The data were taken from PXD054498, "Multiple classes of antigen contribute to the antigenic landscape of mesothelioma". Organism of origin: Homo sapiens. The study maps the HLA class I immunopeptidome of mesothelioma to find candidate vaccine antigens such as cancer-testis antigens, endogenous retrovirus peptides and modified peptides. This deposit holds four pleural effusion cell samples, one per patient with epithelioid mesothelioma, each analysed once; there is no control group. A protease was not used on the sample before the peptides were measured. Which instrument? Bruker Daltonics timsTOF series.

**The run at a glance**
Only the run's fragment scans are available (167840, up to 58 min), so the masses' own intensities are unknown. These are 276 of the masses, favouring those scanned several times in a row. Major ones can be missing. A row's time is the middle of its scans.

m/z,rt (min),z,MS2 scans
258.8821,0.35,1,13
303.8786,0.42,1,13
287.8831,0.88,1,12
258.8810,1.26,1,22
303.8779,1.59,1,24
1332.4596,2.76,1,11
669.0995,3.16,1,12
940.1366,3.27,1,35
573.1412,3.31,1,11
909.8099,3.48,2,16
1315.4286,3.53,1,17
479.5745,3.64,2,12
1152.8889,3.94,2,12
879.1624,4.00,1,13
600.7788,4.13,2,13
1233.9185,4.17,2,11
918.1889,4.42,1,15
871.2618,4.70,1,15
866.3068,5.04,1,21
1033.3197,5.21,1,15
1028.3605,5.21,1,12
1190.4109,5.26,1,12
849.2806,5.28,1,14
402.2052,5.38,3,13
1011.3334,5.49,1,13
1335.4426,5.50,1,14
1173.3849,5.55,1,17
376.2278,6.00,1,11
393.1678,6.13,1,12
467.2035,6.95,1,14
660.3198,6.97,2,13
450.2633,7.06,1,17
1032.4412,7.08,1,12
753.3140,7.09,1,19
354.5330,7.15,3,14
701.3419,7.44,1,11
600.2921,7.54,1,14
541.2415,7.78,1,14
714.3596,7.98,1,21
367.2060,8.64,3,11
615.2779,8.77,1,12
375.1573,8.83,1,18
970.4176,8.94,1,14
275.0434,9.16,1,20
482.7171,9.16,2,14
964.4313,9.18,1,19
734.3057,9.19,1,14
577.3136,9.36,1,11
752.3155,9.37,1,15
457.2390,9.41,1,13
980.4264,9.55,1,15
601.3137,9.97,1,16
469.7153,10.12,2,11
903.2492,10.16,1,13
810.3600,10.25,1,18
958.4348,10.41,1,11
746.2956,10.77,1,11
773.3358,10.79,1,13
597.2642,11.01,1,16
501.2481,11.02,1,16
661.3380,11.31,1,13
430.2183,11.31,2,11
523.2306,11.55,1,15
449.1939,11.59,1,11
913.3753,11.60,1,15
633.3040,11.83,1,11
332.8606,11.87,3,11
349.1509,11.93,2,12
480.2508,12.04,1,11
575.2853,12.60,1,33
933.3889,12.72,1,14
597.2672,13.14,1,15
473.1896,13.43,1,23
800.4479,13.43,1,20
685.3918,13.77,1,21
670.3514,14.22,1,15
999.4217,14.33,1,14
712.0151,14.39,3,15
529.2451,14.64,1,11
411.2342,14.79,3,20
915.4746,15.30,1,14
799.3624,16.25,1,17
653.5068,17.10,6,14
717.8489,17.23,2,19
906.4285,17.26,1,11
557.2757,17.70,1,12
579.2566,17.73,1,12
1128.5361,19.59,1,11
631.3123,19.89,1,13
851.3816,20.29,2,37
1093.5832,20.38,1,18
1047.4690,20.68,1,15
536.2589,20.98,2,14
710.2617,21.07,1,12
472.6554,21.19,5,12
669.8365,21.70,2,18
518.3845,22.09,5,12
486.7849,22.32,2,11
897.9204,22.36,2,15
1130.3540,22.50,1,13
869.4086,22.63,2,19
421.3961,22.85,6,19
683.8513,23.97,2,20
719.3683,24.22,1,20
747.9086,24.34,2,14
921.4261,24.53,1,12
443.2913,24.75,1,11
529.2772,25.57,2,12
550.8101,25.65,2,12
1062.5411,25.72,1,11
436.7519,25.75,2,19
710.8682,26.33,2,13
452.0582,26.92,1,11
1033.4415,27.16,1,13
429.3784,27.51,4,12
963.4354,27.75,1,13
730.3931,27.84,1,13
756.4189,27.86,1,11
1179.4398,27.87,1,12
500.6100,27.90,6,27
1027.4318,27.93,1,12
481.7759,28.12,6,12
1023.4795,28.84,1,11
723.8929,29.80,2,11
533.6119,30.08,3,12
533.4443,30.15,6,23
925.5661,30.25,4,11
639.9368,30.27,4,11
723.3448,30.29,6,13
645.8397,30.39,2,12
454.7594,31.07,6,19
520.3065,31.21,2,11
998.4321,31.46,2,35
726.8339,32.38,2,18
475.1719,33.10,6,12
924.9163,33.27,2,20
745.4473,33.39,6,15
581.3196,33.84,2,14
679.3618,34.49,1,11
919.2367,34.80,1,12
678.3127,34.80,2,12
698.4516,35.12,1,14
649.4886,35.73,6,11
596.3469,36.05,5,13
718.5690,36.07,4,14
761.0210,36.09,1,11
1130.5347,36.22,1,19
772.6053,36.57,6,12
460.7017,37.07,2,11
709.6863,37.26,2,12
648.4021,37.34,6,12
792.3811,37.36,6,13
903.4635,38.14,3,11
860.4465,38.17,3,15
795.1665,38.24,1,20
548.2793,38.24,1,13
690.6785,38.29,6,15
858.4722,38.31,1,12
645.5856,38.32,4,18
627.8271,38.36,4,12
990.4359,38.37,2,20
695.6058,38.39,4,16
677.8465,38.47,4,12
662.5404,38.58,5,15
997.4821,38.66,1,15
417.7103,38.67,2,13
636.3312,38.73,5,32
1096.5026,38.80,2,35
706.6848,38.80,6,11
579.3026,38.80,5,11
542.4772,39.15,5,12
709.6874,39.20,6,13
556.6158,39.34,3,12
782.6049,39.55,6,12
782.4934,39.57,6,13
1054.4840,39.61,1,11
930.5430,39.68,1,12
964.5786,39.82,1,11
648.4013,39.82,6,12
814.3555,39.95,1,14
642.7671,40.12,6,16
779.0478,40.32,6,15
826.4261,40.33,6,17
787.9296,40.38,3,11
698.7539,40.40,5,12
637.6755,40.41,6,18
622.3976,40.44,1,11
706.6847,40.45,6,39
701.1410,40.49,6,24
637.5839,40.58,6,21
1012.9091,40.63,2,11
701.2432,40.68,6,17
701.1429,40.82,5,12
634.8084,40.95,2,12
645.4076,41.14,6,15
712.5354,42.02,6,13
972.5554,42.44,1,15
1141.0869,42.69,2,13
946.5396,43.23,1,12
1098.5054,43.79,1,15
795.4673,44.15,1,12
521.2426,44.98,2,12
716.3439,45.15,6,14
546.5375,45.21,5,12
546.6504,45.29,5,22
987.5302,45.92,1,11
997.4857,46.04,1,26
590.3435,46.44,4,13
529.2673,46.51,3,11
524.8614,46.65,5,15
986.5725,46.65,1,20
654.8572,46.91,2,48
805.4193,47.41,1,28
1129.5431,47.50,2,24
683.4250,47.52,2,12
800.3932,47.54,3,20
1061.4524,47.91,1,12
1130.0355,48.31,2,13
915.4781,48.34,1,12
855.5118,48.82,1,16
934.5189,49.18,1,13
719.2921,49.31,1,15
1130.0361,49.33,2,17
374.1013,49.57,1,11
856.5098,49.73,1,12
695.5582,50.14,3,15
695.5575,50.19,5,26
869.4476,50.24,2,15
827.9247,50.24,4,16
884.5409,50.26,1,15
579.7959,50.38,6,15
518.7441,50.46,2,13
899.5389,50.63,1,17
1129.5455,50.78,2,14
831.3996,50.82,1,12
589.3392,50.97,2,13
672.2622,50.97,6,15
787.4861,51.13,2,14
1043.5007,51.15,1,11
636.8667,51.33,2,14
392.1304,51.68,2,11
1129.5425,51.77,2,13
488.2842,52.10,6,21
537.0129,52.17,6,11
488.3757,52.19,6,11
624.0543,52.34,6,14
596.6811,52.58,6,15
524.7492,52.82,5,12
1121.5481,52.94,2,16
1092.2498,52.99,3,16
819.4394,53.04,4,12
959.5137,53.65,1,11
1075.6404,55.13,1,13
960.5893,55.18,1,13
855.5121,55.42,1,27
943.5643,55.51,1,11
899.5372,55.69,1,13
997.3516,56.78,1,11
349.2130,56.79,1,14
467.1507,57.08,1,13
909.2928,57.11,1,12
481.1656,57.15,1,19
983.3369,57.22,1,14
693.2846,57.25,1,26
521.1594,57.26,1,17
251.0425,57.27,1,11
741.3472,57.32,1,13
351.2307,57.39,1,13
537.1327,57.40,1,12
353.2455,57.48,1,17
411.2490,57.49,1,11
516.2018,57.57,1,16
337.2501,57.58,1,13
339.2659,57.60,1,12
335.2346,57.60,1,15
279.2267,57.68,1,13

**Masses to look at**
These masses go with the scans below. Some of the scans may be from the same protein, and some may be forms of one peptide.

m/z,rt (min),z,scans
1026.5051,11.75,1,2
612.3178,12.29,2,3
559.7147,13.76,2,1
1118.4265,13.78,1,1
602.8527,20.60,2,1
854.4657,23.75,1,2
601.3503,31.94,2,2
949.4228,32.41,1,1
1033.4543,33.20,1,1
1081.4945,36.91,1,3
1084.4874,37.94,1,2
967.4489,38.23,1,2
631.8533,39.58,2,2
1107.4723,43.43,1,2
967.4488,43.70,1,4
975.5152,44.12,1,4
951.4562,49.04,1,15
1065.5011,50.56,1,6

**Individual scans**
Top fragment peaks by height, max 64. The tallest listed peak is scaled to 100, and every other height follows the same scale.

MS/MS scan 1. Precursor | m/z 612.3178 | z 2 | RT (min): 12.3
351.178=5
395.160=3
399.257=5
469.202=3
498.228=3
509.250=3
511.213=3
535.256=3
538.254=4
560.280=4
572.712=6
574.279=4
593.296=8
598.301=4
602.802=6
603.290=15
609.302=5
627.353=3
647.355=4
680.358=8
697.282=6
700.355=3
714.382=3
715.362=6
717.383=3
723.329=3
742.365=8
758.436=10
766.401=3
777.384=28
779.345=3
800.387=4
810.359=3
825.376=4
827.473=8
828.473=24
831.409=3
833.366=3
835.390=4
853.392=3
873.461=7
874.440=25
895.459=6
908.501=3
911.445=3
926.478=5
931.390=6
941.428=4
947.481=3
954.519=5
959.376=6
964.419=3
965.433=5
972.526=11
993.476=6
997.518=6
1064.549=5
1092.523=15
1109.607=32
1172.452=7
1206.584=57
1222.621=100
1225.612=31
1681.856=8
Fragment matches: 399.26 y4, 758.44 y8, 873.46 y9, 972.53 y10, 1109.61 y11, 351.18 b3, 697.28 b7, 825.38 b8, 993.48 b10, 1092.52 b11, 954.52 y10-H2O, 538.25 b11-NH3++, 1064.55 a11
Plausible peptides:
- NHVDGSSKPAVL [high, 99%]
From: Probable E3 ubiquitin-protein ligase IRF2BPL (IRF2BPL, Q9H1B7)

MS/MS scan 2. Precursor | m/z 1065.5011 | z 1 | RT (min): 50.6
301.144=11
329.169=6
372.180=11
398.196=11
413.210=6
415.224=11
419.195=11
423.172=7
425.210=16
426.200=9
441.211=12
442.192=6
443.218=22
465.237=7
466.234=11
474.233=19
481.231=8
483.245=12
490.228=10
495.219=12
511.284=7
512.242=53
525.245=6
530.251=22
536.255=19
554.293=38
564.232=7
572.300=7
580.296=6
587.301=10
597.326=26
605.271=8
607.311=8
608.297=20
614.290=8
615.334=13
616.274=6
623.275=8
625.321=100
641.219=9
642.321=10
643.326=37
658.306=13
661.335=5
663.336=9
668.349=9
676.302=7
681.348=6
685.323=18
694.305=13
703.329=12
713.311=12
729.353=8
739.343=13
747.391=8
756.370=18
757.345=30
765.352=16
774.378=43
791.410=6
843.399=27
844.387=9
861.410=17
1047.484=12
Fragment matches: 423.17 y3, 536.26 y4, 623.28 y5, 694.31 y6, 765.35 y7, 301.14 b3, 372.18 b4, 443.22 b5, 530.25 b6, 643.33 b7, 774.38 b8, 861.41 b9, 605.27 y5-H2O, 676.30 y6-H2O, 425.21 b5-H2O, 426.20 b5-NH3, 512.24 b6-H2O, 625.32 b7-H2O, 756.37 b8-H2O, 757.35 b8-NH3, 843.40 b9-H2O, 844.39 b9-NH3, 415.22 a5, 615.33 a7, 1047.48 precursor-H2O, 419.20 SLMS internal
Plausible peptides:
- NSVAASLMSW [high, 99%]
From: Interferon alpha-inducible protein 6 (IFI6, P09912)

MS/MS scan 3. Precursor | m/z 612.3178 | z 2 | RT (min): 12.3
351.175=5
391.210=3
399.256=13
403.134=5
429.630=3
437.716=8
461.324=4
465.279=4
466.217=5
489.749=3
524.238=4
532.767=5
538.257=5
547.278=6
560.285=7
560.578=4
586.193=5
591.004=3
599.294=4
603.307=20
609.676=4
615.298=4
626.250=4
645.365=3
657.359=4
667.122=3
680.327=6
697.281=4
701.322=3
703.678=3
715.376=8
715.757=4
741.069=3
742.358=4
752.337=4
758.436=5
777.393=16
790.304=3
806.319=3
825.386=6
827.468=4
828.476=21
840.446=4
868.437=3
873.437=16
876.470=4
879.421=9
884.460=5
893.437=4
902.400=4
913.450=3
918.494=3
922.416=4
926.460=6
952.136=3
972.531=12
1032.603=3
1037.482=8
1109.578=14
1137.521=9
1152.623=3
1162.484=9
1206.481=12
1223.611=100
Same precursor as scan 1 and at about the same time. Recurring here: scan 1's b3, b7, b8, y4, y8 and y10.
Fragment matches: 399.26 y4, 758.44 y8, 873.44 y9, 972.53 y10, 1109.58 y11, 351.18 b3, 697.28 b7, 825.39 b8, 922.42 b9, 538.26 b11-NH3++, 603.31 precursor-H2O++, 1223.61 precursor
Plausible peptides:
- NHVDGSSKPAVL [high, 99%]
From: Probable E3 ubiquitin-protein ligase IRF2BPL (IRF2BPL, Q9H1B7)

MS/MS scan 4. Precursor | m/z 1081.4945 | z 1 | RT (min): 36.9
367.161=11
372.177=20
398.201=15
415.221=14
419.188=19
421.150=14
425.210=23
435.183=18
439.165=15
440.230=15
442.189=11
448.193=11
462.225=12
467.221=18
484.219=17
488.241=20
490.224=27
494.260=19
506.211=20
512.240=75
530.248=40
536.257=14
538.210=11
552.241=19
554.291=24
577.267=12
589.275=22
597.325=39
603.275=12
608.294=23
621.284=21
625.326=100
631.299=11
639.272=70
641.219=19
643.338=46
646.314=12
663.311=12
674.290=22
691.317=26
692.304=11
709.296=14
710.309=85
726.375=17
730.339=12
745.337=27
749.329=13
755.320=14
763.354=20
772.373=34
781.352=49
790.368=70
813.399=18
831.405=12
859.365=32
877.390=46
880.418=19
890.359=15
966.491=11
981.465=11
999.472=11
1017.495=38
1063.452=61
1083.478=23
Relative to scan 2, the neutral mass is about 15.99 Da heavier. The peaks in common include that scan's b4, b6 and b7. Shifted by that mass: scan 2's b8 to 790.37, b9 to 877.39, y3 to 439.17, y4 to 552.24, y5 to 639.27.
Fragment matches: 439.17 y3, 552.24 y4, 639.27 y5, 710.31 y6, 781.35 y7, 880.42 y8, 372.18 b4, 530.25 b6, 643.34 b7, 790.37 b8, 877.39 b9, 421.15 y3-H2O, 488.24 y4-CH4SO, 621.28 y5-H2O, 646.31 y6-CH4SO, 692.30 y6-H2O, 763.35 y7-H2O, 425.21 b5-H2O, 512.24 b6-H2O, 625.33 b7-H2O, 726.38 b8-CH4SO, 772.37 b8-H2O, 813.40 b9-CH4SO, 859.37 b9-H2O, 1017.50 precursor-CH4SO, 1063.45 precursor-H2O, 419.19 ASLM[+15.9949] internal, 435.18 SLM[+15.9949]S internal
Plausible peptides:
- NSVAASLM[+15.9949]SW [high, 99%]
From: Interferon alpha-inducible protein 6 (IFI6, P09912)

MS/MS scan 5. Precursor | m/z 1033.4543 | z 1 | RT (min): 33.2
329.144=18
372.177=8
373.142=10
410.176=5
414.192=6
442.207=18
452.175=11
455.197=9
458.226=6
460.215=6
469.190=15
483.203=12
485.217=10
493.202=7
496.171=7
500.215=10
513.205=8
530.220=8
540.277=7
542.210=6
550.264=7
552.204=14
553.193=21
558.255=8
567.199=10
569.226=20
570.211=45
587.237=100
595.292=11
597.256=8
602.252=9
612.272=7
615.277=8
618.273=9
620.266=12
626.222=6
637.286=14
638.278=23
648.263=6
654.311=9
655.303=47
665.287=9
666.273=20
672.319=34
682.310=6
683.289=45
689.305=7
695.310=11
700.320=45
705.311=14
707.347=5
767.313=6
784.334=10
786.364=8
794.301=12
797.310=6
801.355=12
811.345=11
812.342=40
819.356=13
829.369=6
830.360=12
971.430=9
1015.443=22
Fragment matches: 618.27 y5, 705.31 y6, 819.36 y7, 329.14 b3, 530.22 b5, 587.24 b6, 700.32 b7, 829.37 b8, 801.36 y7-H2O, 569.23 b6-H2O, 570.21 b6-NH3, 682.31 b7-H2O, 683.29 b7-NH3, 811.35 b8-H2O, 812.34 b8-NH3, 672.32 a7, 1015.44 precursor-H2O, 373.14 NSNG internal, 414.19 NGIE internal
Plausible peptides:
- DVNSNGIEW [high, 99%]
From: cGMP-inhibited 3',5'-cyclic phosphodiesterase 3B (PDE3B, Q13370)

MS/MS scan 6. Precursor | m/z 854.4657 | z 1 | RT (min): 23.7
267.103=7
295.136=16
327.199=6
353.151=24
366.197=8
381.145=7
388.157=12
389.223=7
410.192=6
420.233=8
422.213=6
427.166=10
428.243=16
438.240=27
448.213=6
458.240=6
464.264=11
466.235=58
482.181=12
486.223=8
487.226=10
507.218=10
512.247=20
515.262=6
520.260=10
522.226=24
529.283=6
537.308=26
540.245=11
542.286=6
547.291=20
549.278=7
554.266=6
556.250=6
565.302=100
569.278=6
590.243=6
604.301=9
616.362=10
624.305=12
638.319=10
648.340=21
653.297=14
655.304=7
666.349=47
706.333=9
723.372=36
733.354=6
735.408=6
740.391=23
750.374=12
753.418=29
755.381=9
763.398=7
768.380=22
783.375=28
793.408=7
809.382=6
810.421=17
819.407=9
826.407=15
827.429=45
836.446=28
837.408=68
Fragment matches: 616.36 y7, 753.42 y8, 353.15 b4, 466.24 b5, 565.30 b6, 666.35 b7, 723.37 b8, 735.41 y8-H2O, 547.29 b6-H2O, 648.34 b7-H2O, 438.24 a5, 537.31 a6, 836.45 precursor-H2O, 327.20 GGLV internal
Plausible peptides:
- THGGLVTGL [high, 99%]
From: Probable E3 ubiquitin-protein ligase IRF2BPL (IRF2BPL, Q9H1B7)

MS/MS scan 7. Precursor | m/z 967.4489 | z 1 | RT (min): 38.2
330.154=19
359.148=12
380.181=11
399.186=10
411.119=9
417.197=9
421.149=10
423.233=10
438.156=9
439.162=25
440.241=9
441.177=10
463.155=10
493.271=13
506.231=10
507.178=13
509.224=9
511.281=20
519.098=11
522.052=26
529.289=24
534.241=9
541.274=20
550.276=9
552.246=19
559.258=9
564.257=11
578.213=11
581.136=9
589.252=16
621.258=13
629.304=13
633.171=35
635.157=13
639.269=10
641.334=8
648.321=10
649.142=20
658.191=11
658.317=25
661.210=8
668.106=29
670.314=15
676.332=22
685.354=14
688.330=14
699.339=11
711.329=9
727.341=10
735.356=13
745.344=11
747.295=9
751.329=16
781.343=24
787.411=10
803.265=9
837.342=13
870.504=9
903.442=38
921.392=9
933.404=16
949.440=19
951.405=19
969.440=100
Relative to scan 4, this peptide measures about 114.05 Da lighter. Recurring here: scan 4's y3, y4, y5 and y7. Shifted by that mass: scan 4's b7 to 529.29 (b6 here), b8 to 676.33 (b7 here).
Fragment matches: 439.16 y3, 552.25 y4, 639.27 y5, 781.34 y7, 529.29 b6, 676.33 b7, 421.15 y3-H2O, 534.24 y4-H2O, 621.26 y5-H2O, 511.28 b6-H2O, 658.32 b7-H2O, 745.34 b8-H2O, 903.44 precursor-CH4SO, 949.44 precursor-H2O
Plausible peptides:
- SVAASLM[+15.9949]SW [high, 99%]
From: Interferon alpha-inducible protein 6 (IFI6, P09912)

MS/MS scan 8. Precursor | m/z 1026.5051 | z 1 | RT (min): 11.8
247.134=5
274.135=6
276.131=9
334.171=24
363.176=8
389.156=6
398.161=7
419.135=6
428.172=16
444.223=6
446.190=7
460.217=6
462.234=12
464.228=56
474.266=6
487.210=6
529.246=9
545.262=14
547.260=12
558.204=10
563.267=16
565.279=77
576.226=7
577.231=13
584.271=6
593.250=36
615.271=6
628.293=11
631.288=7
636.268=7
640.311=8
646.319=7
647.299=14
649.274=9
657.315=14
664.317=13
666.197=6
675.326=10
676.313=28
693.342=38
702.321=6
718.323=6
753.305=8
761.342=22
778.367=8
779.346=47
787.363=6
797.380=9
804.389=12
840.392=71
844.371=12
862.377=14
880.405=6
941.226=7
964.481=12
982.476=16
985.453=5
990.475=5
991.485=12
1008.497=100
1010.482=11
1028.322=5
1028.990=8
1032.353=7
Fragment matches: 363.18 y3, 464.23 y4, 565.28 y5, 693.34 y6, 840.39 y7, 334.17 b3, 462.23 b4, 563.27 b5, 664.32 b6, 779.35 b7, 880.41 b8, 547.26 y5-H2O, 675.33 y6-H2O, 676.31 y6-NH3, 444.22 b4-H2O, 545.26 b5-H2O, 646.32 b6-H2O, 647.30 b6-NH3, 761.34 b7-H2O, 862.38 b8-H2O, 1008.50 precursor-H2O, 276.13 FQ internal
Plausible peptides:
- SVFQTTDTK [high, 99%]
From: Short coiled-coil protein (SCOC, Q9UIL1)

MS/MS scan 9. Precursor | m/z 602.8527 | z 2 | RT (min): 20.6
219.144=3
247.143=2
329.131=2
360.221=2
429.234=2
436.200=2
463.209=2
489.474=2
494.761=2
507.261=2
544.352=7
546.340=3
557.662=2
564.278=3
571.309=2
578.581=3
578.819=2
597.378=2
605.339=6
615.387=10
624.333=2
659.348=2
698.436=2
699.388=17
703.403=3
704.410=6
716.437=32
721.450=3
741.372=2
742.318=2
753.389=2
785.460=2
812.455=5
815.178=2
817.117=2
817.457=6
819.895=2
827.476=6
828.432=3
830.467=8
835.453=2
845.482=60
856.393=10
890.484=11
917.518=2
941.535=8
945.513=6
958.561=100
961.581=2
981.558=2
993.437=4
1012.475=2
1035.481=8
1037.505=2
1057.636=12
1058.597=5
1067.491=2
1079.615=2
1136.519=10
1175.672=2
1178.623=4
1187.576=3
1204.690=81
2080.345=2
Fragment matches: 544.35 y4, 615.39 y5, 716.44 y6, 845.48 y7, 958.56 y8, 1057.64 y9, 247.14 b2, 360.22 b3, 817.46 b7, 945.51 b8, 1058.60 b9, 698.44 y6-H2O, 827.48 y7-H2O, 941.54 y8-NH3, 219.14 a2, 917.52 a8, 1204.69 precursor
Plausible peptides:
- FVIETARQLK [high, 99%]
From: Probable E3 ubiquitin-protein ligase IRF2BPL (IRF2BPL, Q9H1B7) (or a close relative)

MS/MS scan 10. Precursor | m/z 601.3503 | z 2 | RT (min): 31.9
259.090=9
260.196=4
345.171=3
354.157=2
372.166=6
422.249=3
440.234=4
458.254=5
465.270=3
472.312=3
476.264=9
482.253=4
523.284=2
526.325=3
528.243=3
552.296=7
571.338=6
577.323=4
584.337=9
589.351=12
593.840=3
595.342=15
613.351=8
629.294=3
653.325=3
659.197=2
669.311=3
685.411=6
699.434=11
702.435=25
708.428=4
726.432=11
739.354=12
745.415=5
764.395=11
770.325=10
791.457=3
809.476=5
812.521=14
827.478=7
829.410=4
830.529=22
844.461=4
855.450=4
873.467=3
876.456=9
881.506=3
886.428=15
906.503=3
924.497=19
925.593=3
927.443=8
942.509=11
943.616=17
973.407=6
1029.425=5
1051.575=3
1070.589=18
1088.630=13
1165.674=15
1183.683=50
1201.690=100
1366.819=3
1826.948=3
Fragment matches: 260.20 y2, 476.26 y4, 589.35 y5, 702.44 y6, 830.53 y7, 943.62 y8, 472.31 y8++, 259.09 b2, 372.17 b3, 613.35 b5, 726.43 b6, 827.48 b7, 942.51 b8, 1070.59 b9, 458.25 y4-H2O, 571.34 y5-H2O, 685.41 y6-NH3, 812.52 y7-H2O, 925.59 y8-H2O, 354.16 b3-H2O, 482.25 b4-H2O, 595.34 b5-H2O, 708.43 b6-H2O, 809.48 b7-H2O, 924.50 b8-H2O, 1201.69 precursor, 345.17 TDK internal
Plausible peptides:
- EEIKILTDKL [high, 99%]
From: Tropomyosin alpha-3 chain (TPM3, P06753)

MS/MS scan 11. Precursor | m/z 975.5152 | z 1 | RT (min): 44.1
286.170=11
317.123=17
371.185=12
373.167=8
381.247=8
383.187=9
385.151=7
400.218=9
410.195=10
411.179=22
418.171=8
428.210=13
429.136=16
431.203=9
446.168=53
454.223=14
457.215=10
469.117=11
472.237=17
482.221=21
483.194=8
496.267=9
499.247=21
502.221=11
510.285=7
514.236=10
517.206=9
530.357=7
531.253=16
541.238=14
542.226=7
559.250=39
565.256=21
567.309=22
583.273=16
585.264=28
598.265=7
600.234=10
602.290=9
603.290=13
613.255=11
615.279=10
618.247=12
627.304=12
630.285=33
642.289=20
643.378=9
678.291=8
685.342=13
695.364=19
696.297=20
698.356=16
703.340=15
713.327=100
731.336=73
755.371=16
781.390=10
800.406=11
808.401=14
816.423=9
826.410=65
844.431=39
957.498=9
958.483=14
Fragment matches: 530.36 y5, 317.12 b3, 446.17 b4, 559.25 b5, 630.29 b6, 731.34 b7, 844.43 b8, 429.14 b4-NH3, 541.24 b5-H2O, 542.23 b5-NH3, 613.26 b6-NH3, 713.33 b7-H2O, 826.41 b8-H2O, 418.17 a4, 531.25 a5, 602.29 a6, 703.34 a7, 816.42 a8, 957.50 precursor-H2O, 958.48 precursor-NH3, 286.17 IAT internal, 371.19 GEIA internal, 428.21 QGEI internal
Plausible peptides:
- MQGEIATIL [high, 99%]
From: Probable E3 ubiquitin-protein ligase IRF2BPL (IRF2BPL, Q9H1B7) (or a close relative)

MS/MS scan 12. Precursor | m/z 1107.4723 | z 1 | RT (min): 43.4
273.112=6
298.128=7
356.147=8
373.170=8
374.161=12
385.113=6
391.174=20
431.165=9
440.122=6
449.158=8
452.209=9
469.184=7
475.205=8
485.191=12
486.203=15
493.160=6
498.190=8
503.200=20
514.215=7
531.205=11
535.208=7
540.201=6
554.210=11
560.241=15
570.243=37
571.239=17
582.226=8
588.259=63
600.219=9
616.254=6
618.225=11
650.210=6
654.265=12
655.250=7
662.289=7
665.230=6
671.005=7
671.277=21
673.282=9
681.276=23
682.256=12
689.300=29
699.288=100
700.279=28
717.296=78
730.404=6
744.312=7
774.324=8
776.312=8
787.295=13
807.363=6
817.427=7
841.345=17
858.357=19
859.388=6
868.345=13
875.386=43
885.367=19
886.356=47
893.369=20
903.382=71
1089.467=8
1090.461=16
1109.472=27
Fragment matches: 391.17 y2, 893.37 y7, 373.17 b4, 588.26 b6, 717.30 b7, 903.38 b8, 774.32 y6-H2O, 570.24 b6-H2O, 571.24 b6-NH3, 699.29 b7-H2O, 700.28 b7-NH3, 885.37 b8-H2O, 886.36 b8-NH3, 689.30 a7, 875.39 a8, 1089.47 precursor-H2O, 374.16 TGNT internal
Plausible peptides:
- DVTGNTEWW [high, 99%]
From: Dynamin-binding protein (DNMBP, Q6XZF7)

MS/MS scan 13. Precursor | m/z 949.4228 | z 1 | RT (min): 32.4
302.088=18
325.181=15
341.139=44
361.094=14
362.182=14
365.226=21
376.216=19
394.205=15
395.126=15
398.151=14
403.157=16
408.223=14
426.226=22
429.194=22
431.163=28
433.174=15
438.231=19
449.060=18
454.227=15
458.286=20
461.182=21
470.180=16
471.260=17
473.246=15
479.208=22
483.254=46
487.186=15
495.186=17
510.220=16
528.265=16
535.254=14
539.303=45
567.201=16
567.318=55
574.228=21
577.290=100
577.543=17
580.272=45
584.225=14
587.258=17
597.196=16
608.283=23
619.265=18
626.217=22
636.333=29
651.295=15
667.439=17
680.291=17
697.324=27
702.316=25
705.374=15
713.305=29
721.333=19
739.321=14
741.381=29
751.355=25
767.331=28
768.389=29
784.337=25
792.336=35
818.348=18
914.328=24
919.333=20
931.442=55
Fragment matches: 577.29 y5, 302.09 b3, 470.18 b5, 584.23 b6, 784.34 b8, 567.20 b6-NH3, 680.29 b7-NH3, 325.18 PNL internal
Plausible peptides:
- GEDAPNLSF [high, 99%]
From: Serologically defined colon cancer antigen 8 (SDCCAG8, Q86SQ7)

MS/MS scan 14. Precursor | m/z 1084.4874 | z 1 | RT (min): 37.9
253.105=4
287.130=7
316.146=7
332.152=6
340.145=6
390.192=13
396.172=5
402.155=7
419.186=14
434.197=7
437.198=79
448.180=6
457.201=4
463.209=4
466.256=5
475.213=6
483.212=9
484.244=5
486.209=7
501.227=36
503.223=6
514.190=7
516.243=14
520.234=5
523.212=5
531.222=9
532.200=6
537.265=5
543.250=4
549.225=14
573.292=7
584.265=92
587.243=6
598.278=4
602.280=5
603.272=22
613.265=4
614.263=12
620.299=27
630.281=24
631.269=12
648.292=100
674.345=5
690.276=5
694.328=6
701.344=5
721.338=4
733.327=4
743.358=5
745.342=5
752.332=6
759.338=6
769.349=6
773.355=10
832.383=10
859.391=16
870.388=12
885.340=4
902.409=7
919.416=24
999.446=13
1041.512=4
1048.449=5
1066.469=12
Fragment matches: 340.15 y3, 437.20 y4, 584.27 y5, 769.35 y7, 870.39 y8, 316.15 b3, 501.23 b5, 648.29 b6, 745.34 b7, 832.38 b8, 919.42 b9, 419.19 y4-H2O, 483.21 b5-H2O, 630.28 b6-H2O, 631.27 b6-NH3, 620.30 a6, 1066.47 precursor-H2O, 287.13 TGQ internal, 332.15 FPS internal, 434.20 TGQF internal
Plausible peptides:
- DVTGQFPSSF [high, 99%]
From: Dynamin-binding protein (DNMBP, Q6XZF7)

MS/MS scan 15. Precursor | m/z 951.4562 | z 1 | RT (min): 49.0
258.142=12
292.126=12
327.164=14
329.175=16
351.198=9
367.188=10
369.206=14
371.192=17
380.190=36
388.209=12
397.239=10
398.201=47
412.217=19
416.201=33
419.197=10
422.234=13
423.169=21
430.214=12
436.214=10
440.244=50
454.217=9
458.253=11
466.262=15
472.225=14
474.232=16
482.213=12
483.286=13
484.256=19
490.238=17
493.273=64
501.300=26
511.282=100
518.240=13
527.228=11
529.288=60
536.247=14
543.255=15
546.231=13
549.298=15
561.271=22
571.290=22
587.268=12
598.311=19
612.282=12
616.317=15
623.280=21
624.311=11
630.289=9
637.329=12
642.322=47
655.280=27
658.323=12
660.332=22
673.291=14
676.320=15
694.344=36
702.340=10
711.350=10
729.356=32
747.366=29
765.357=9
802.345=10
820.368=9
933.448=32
Relative to scan 7, the neutral mass is about 15.99 Da lighter. Recurring here: scan 7's b6. Moved by the same mass: scan 7's b7 to 660.33, y3 to 423.17, y4 to 536.25, y5 to 623.28, y7 to 765.36.
Fragment matches: 292.13 y2, 423.17 y3, 536.25 y4, 623.28 y5, 765.36 y7, 258.14 b3, 329.18 b4, 416.20 b5, 529.29 b6, 660.33 b7, 747.37 b8, 518.24 y4-H2O, 676.32 y6-H2O, 398.20 b5-H2O, 511.28 b6-H2O, 642.32 b7-H2O, 729.36 b8-H2O, 388.21 a5, 501.30 a6, 933.45 precursor-H2O, 419.20 SLMS internal
Plausible peptides:
- SVAASLMSW [high, 99%]
From: Interferon alpha-inducible protein 6 (IFI6, P09912)

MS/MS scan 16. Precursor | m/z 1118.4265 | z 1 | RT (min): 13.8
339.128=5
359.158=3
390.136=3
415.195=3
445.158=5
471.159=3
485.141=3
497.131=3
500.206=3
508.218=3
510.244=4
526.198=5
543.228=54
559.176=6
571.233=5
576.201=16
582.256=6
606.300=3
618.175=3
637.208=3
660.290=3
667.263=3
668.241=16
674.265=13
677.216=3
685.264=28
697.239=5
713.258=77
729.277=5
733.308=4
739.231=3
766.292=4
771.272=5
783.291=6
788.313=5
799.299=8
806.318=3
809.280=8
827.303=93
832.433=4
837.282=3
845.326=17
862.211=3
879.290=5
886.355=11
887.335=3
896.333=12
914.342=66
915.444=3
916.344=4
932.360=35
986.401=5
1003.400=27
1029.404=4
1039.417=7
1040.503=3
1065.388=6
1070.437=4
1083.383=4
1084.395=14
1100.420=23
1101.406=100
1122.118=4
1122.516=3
Fragment matches: 543.23 y4, 674.27 y5, 788.31 y6, 845.33 y7, 932.36 y8, 1003.40 y9, 445.16 b5, 576.20 b6, 713.26 b7, 827.30 b8, 914.34 b9, 771.27 y6-NH3, 559.18 b6-NH3, 809.28 b8-H2O, 896.33 b9-H2O, 685.26 a7, 799.30 a8, 1100.42 precursor-H2O, 1101.41 precursor-NH3, 390.14 SGNM internal
Plausible peptides:
- DASGNMHNSW [high, 99%]
From: Serologically defined colon cancer antigen 8 (SDCCAG8, Q86SQ7)

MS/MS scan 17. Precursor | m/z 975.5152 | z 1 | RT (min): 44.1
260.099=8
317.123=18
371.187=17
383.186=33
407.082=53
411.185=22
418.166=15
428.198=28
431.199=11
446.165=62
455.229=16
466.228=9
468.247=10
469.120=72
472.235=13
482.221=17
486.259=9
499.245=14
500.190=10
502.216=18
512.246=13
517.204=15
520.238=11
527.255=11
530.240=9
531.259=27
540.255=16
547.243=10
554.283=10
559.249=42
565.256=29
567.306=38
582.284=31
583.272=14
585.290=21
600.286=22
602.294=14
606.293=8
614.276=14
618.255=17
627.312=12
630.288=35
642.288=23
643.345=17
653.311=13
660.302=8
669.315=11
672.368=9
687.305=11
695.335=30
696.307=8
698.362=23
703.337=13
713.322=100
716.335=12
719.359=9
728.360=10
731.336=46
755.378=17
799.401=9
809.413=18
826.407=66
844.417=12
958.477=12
The same precursor as scan 11 and at about the same time. Recurring here: scan 11's b3, b4, b5, b6, b7 and b8.
Fragment matches: 260.10 b2, 317.12 b3, 446.17 b4, 559.25 b5, 630.29 b6, 731.34 b7, 844.42 b8, 713.32 b7-H2O, 826.41 b8-H2O, 418.17 a4, 531.26 a5, 602.29 a6, 703.34 a7, 958.48 precursor-NH3, 371.19 GEIA internal
Plausible peptides:
- MQGEIATIL [high, 99%]
From: Probable E3 ubiquitin-protein ligase IRF2BPL (IRF2BPL, Q9H1B7) (or a close relative)

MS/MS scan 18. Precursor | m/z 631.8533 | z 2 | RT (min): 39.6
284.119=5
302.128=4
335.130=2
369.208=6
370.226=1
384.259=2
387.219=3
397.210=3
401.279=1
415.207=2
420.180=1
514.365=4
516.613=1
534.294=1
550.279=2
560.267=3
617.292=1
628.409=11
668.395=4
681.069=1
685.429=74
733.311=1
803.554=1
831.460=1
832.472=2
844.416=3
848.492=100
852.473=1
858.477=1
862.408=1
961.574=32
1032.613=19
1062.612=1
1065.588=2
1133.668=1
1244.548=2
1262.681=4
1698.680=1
Fragment matches: 401.28 y3, 514.37 y4, 628.41 y5, 685.43 y6, 848.49 y7, 961.57 y8, 1032.61 y9, 1133.67 y10, 302.13 b3, 415.21 b4, 862.41 b8, 384.26 y3-NH3, 668.40 y6-NH3, 831.46 y7-NH3, 284.12 b3-H2O, 397.21 b4-H2O, 560.27 b5-H2O, 617.29 b6-H2O, 844.42 b8-H2O, 387.22 a4, 335.13 YGN internal
Plausible peptides:
- ETALYGNLILR [high, 99%]
From: Fucose mutarotase (FUOM, A2VDF0)

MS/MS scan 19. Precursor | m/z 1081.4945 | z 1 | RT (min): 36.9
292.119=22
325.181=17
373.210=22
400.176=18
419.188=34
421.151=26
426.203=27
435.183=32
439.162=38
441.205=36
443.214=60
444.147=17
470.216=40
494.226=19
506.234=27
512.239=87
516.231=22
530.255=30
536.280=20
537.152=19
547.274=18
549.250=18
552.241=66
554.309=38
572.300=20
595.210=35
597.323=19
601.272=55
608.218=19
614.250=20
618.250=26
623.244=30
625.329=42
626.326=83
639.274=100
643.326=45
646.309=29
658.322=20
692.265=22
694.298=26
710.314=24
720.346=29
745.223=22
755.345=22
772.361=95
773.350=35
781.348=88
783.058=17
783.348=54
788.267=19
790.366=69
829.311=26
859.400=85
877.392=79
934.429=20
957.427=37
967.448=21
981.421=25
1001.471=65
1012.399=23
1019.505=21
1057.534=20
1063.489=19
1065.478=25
The same precursor as scan 4 and at about the same time. The peaks in common include that scan's b7, b8, b9, y3, y4, y5, y6 and y7.
Fragment matches: 292.12 y2, 439.16 y3, 552.24 y4, 639.27 y5, 710.31 y6, 781.35 y7, 967.45 y9, 443.21 b5, 530.26 b6, 643.33 b7, 790.37 b8, 877.39 b9, 421.15 y3-H2O, 646.31 y6-CH4SO, 426.20 b5-NH3, 512.24 b6-H2O, 625.33 b7-H2O, 626.33 b7-NH3, 772.36 b8-H2O, 773.35 b8-NH3, 859.40 b9-H2O, 1063.49 precursor-H2O, 419.19 ASLM[+15.9949] internal, 435.18 SLM[+15.9949]S internal
Plausible peptides:
- NSVAASLM[+15.9949]SW [high, 99%]
From: Interferon alpha-inducible protein 6 (IFI6, P09912)

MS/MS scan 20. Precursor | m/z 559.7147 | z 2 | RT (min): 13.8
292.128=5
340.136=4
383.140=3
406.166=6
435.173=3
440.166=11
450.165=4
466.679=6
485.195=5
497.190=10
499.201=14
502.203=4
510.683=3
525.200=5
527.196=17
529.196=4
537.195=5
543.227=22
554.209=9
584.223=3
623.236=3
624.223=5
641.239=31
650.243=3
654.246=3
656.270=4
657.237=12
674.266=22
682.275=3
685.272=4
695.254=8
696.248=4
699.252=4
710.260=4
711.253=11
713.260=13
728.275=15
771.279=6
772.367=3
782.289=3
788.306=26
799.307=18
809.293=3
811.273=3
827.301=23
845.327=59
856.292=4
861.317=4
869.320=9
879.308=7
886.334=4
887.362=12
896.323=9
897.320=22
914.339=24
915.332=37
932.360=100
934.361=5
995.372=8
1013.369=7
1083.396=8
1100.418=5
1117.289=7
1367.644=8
The same neutral mass as scan 16, in a different charge state and at about the same time. Recurring here: that scan's b7, b8, b9, y4, y5, y6, y7 and y8.
Fragment matches: 292.13 y2, 406.17 y3, 543.23 y4, 674.27 y5, 788.31 y6, 845.33 y7, 932.36 y8, 466.68 y8++, 502.20 y9++, 713.26 b7, 827.30 b8, 914.34 b9, 657.24 y5-NH3, 771.28 y6-NH3, 915.33 y8-NH3, 695.25 b7-H2O, 809.29 b8-H2O, 896.32 b9-H2O, 685.27 a7, 799.31 a8, 886.33 a9, 383.14 NMH internal, 440.17 GNMH internal, 497.19 NMHN internal, 696.25 b7-H2O iso1
Plausible peptides:
- DASGNMHNSW [high, 99%]
From: Serologically defined colon cancer antigen 8 (SDCCAG8, Q86SQ7)

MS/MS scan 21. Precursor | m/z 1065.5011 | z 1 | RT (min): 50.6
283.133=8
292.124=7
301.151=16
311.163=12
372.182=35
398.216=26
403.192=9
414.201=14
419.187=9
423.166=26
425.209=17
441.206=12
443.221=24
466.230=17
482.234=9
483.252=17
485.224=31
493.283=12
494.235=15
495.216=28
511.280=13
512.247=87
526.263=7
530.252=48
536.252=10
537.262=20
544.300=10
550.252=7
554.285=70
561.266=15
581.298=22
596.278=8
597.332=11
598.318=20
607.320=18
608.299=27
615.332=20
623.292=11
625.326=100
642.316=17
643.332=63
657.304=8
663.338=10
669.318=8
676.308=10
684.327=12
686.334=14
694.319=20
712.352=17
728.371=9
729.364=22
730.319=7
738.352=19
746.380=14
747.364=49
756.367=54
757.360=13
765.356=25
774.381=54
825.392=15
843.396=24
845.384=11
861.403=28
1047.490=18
Same precursor as scan 2 and at about the same time. Shared peaks include scan 2's b6, b7, b8, b9, y3, y4, y6 and y7.
Fragment matches: 292.12 y2, 423.17 y3, 536.25 y4, 623.29 y5, 694.32 y6, 765.36 y7, 301.15 b3, 372.18 b4, 443.22 b5, 530.25 b6, 643.33 b7, 774.38 b8, 861.40 b9, 676.31 y6-H2O, 747.36 y7-H2O, 425.21 b5-H2O, 512.25 b6-H2O, 625.33 b7-H2O, 756.37 b8-H2O, 757.36 b8-NH3, 843.40 b9-H2O, 615.33 a7, 746.38 a8, 1047.49 precursor-H2O, 403.19 ASLM internal, 419.19 SLMS internal
Plausible peptides:
- NSVAASLMSW [high, 99%]
From: Interferon alpha-inducible protein 6 (IFI6, P09912)

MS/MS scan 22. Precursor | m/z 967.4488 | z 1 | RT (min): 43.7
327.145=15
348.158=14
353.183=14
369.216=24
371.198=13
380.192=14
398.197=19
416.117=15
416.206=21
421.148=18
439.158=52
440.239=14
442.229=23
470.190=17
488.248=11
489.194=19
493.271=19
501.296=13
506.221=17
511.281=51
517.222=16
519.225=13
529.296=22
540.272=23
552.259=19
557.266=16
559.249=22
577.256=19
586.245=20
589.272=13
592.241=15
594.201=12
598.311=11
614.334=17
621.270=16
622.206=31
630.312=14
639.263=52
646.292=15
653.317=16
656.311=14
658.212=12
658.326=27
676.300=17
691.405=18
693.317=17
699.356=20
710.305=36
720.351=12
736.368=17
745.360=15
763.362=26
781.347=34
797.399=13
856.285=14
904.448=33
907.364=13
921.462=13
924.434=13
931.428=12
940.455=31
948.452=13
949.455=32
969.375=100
Same precursor as scan 7, but 5 min later. Shared peaks include scan 7's b6, y3, y4, y5 and y7.
Fragment matches: 439.16 y3, 552.26 y4, 639.26 y5, 710.31 y6, 781.35 y7, 416.21 b5, 529.30 b6, 676.30 b7, 763.36 b8, 421.15 y3-H2O, 488.25 y4-CH4SO, 621.27 y5-H2O, 398.20 b5-H2O, 511.28 b6-H2O, 658.33 b7-H2O, 699.36 b8-CH4SO, 745.36 b8-H2O, 501.30 a6, 949.46 precursor-H2O, 348.16 SLM[+15.9949] internal
Plausible peptides:
- SVAASLM[+15.9949]SW [high, 99%]
From: Interferon alpha-inducible protein 6 (IFI6, P09912)

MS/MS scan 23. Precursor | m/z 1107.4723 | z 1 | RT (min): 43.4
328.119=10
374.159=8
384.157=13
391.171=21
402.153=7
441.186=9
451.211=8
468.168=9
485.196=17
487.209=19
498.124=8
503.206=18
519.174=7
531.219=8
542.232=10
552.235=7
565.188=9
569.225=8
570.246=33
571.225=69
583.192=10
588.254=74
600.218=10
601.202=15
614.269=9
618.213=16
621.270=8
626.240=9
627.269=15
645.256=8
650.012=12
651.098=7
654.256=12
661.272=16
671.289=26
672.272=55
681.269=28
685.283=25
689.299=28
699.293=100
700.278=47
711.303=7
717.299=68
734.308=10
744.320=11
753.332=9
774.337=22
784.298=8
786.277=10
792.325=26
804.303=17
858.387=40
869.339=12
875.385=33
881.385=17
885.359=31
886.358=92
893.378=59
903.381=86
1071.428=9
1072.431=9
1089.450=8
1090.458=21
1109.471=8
Same precursor as scan 12 and at about the same time. Recurring here: scan 12's b6, b7, b8, y2 and y7.
Fragment matches: 391.17 y2, 621.27 y4, 792.33 y6, 893.38 y7, 487.21 b5, 588.25 b6, 717.30 b7, 903.38 b8, 774.34 y6-H2O, 875.39 y7-H2O, 570.25 b6-H2O, 571.23 b6-NH3, 699.29 b7-H2O, 700.28 b7-NH3, 885.36 b8-H2O, 886.36 b8-NH3, 689.30 a7, 1089.45 precursor-H2O, 1090.46 precursor-NH3, 374.16 TGNT internal, 402.15 GNTE internal, 531.22 NTEW internal
Plausible peptides:
- DVTGNTEWW [high, 99%]
From: Dynamin-binding protein (DNMBP, Q6XZF7)

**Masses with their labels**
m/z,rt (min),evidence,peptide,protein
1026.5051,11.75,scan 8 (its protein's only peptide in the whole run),SVFQTTDTK,SCOC (rests on one peptide)
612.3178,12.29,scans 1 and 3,NHVDGSSKPAVL,IRF2BPL
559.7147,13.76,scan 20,DASGNMHNSW,SDCCAG8
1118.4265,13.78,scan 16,DASGNMHNSW,SDCCAG8
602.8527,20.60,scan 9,FVIETARQLK,IRF2BPL (or a close relative)
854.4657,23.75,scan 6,THGGLVTGL,IRF2BPL
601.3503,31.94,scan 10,EEIKILTDKL,TPM3
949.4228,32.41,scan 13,GEDAPNLSF,SDCCAG8
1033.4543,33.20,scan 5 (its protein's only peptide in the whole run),DVNSNGIEW,PDE3B (rests on one peptide)
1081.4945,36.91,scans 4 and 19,NSVAASLM[+15.9949]SW,IFI6
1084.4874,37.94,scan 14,DVTGQFPSSF,DNMBP
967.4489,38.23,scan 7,SVAASLM[+15.9949]SW,IFI6
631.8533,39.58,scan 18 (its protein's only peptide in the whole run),ETALYGNLILR,FUOM (rests on one peptide)
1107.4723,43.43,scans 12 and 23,DVTGNTEWW,DNMBP
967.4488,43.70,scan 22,SVAASLM[+15.9949]SW,IFI6
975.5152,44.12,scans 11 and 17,MQGEIATIL,IRF2BPL (or a close relative)
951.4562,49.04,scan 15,SVAASLMSW,IFI6
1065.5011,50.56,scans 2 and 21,NSVAASLMSW,IFI6

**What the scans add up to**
- Scans 1, 3, 6, 9, 11 and 17: 4 peptides of Probable E3 ubiquitin-protein ligase IRF2BPL (IRF2BPL, Q9H1B7). These scans cover residues 49-58, 129-140, 231-239 and 776-784 of its 796 residues. 2 of the peptides could also come from a close relative.
- Scans 2, 4, 7, 15, 19, 21 and 22: 2 peptides of Interferon alpha-inducible protein 6 (IFI6, P09912). These scans cover residues 69-78 of its 130 residues.
- Scans 12, 14 and 23: 2 peptides of Dynamin-binding protein (DNMBP, Q6XZF7). These scans cover residues 46-55 and 1547-1555 of its 1577 residues.
- Scans 13, 16 and 20: 2 peptides of Serologically defined colon cancer antigen 8 (SDCCAG8, Q86SQ7). These scans cover residues 44-52 and 180-189 of its 713 residues.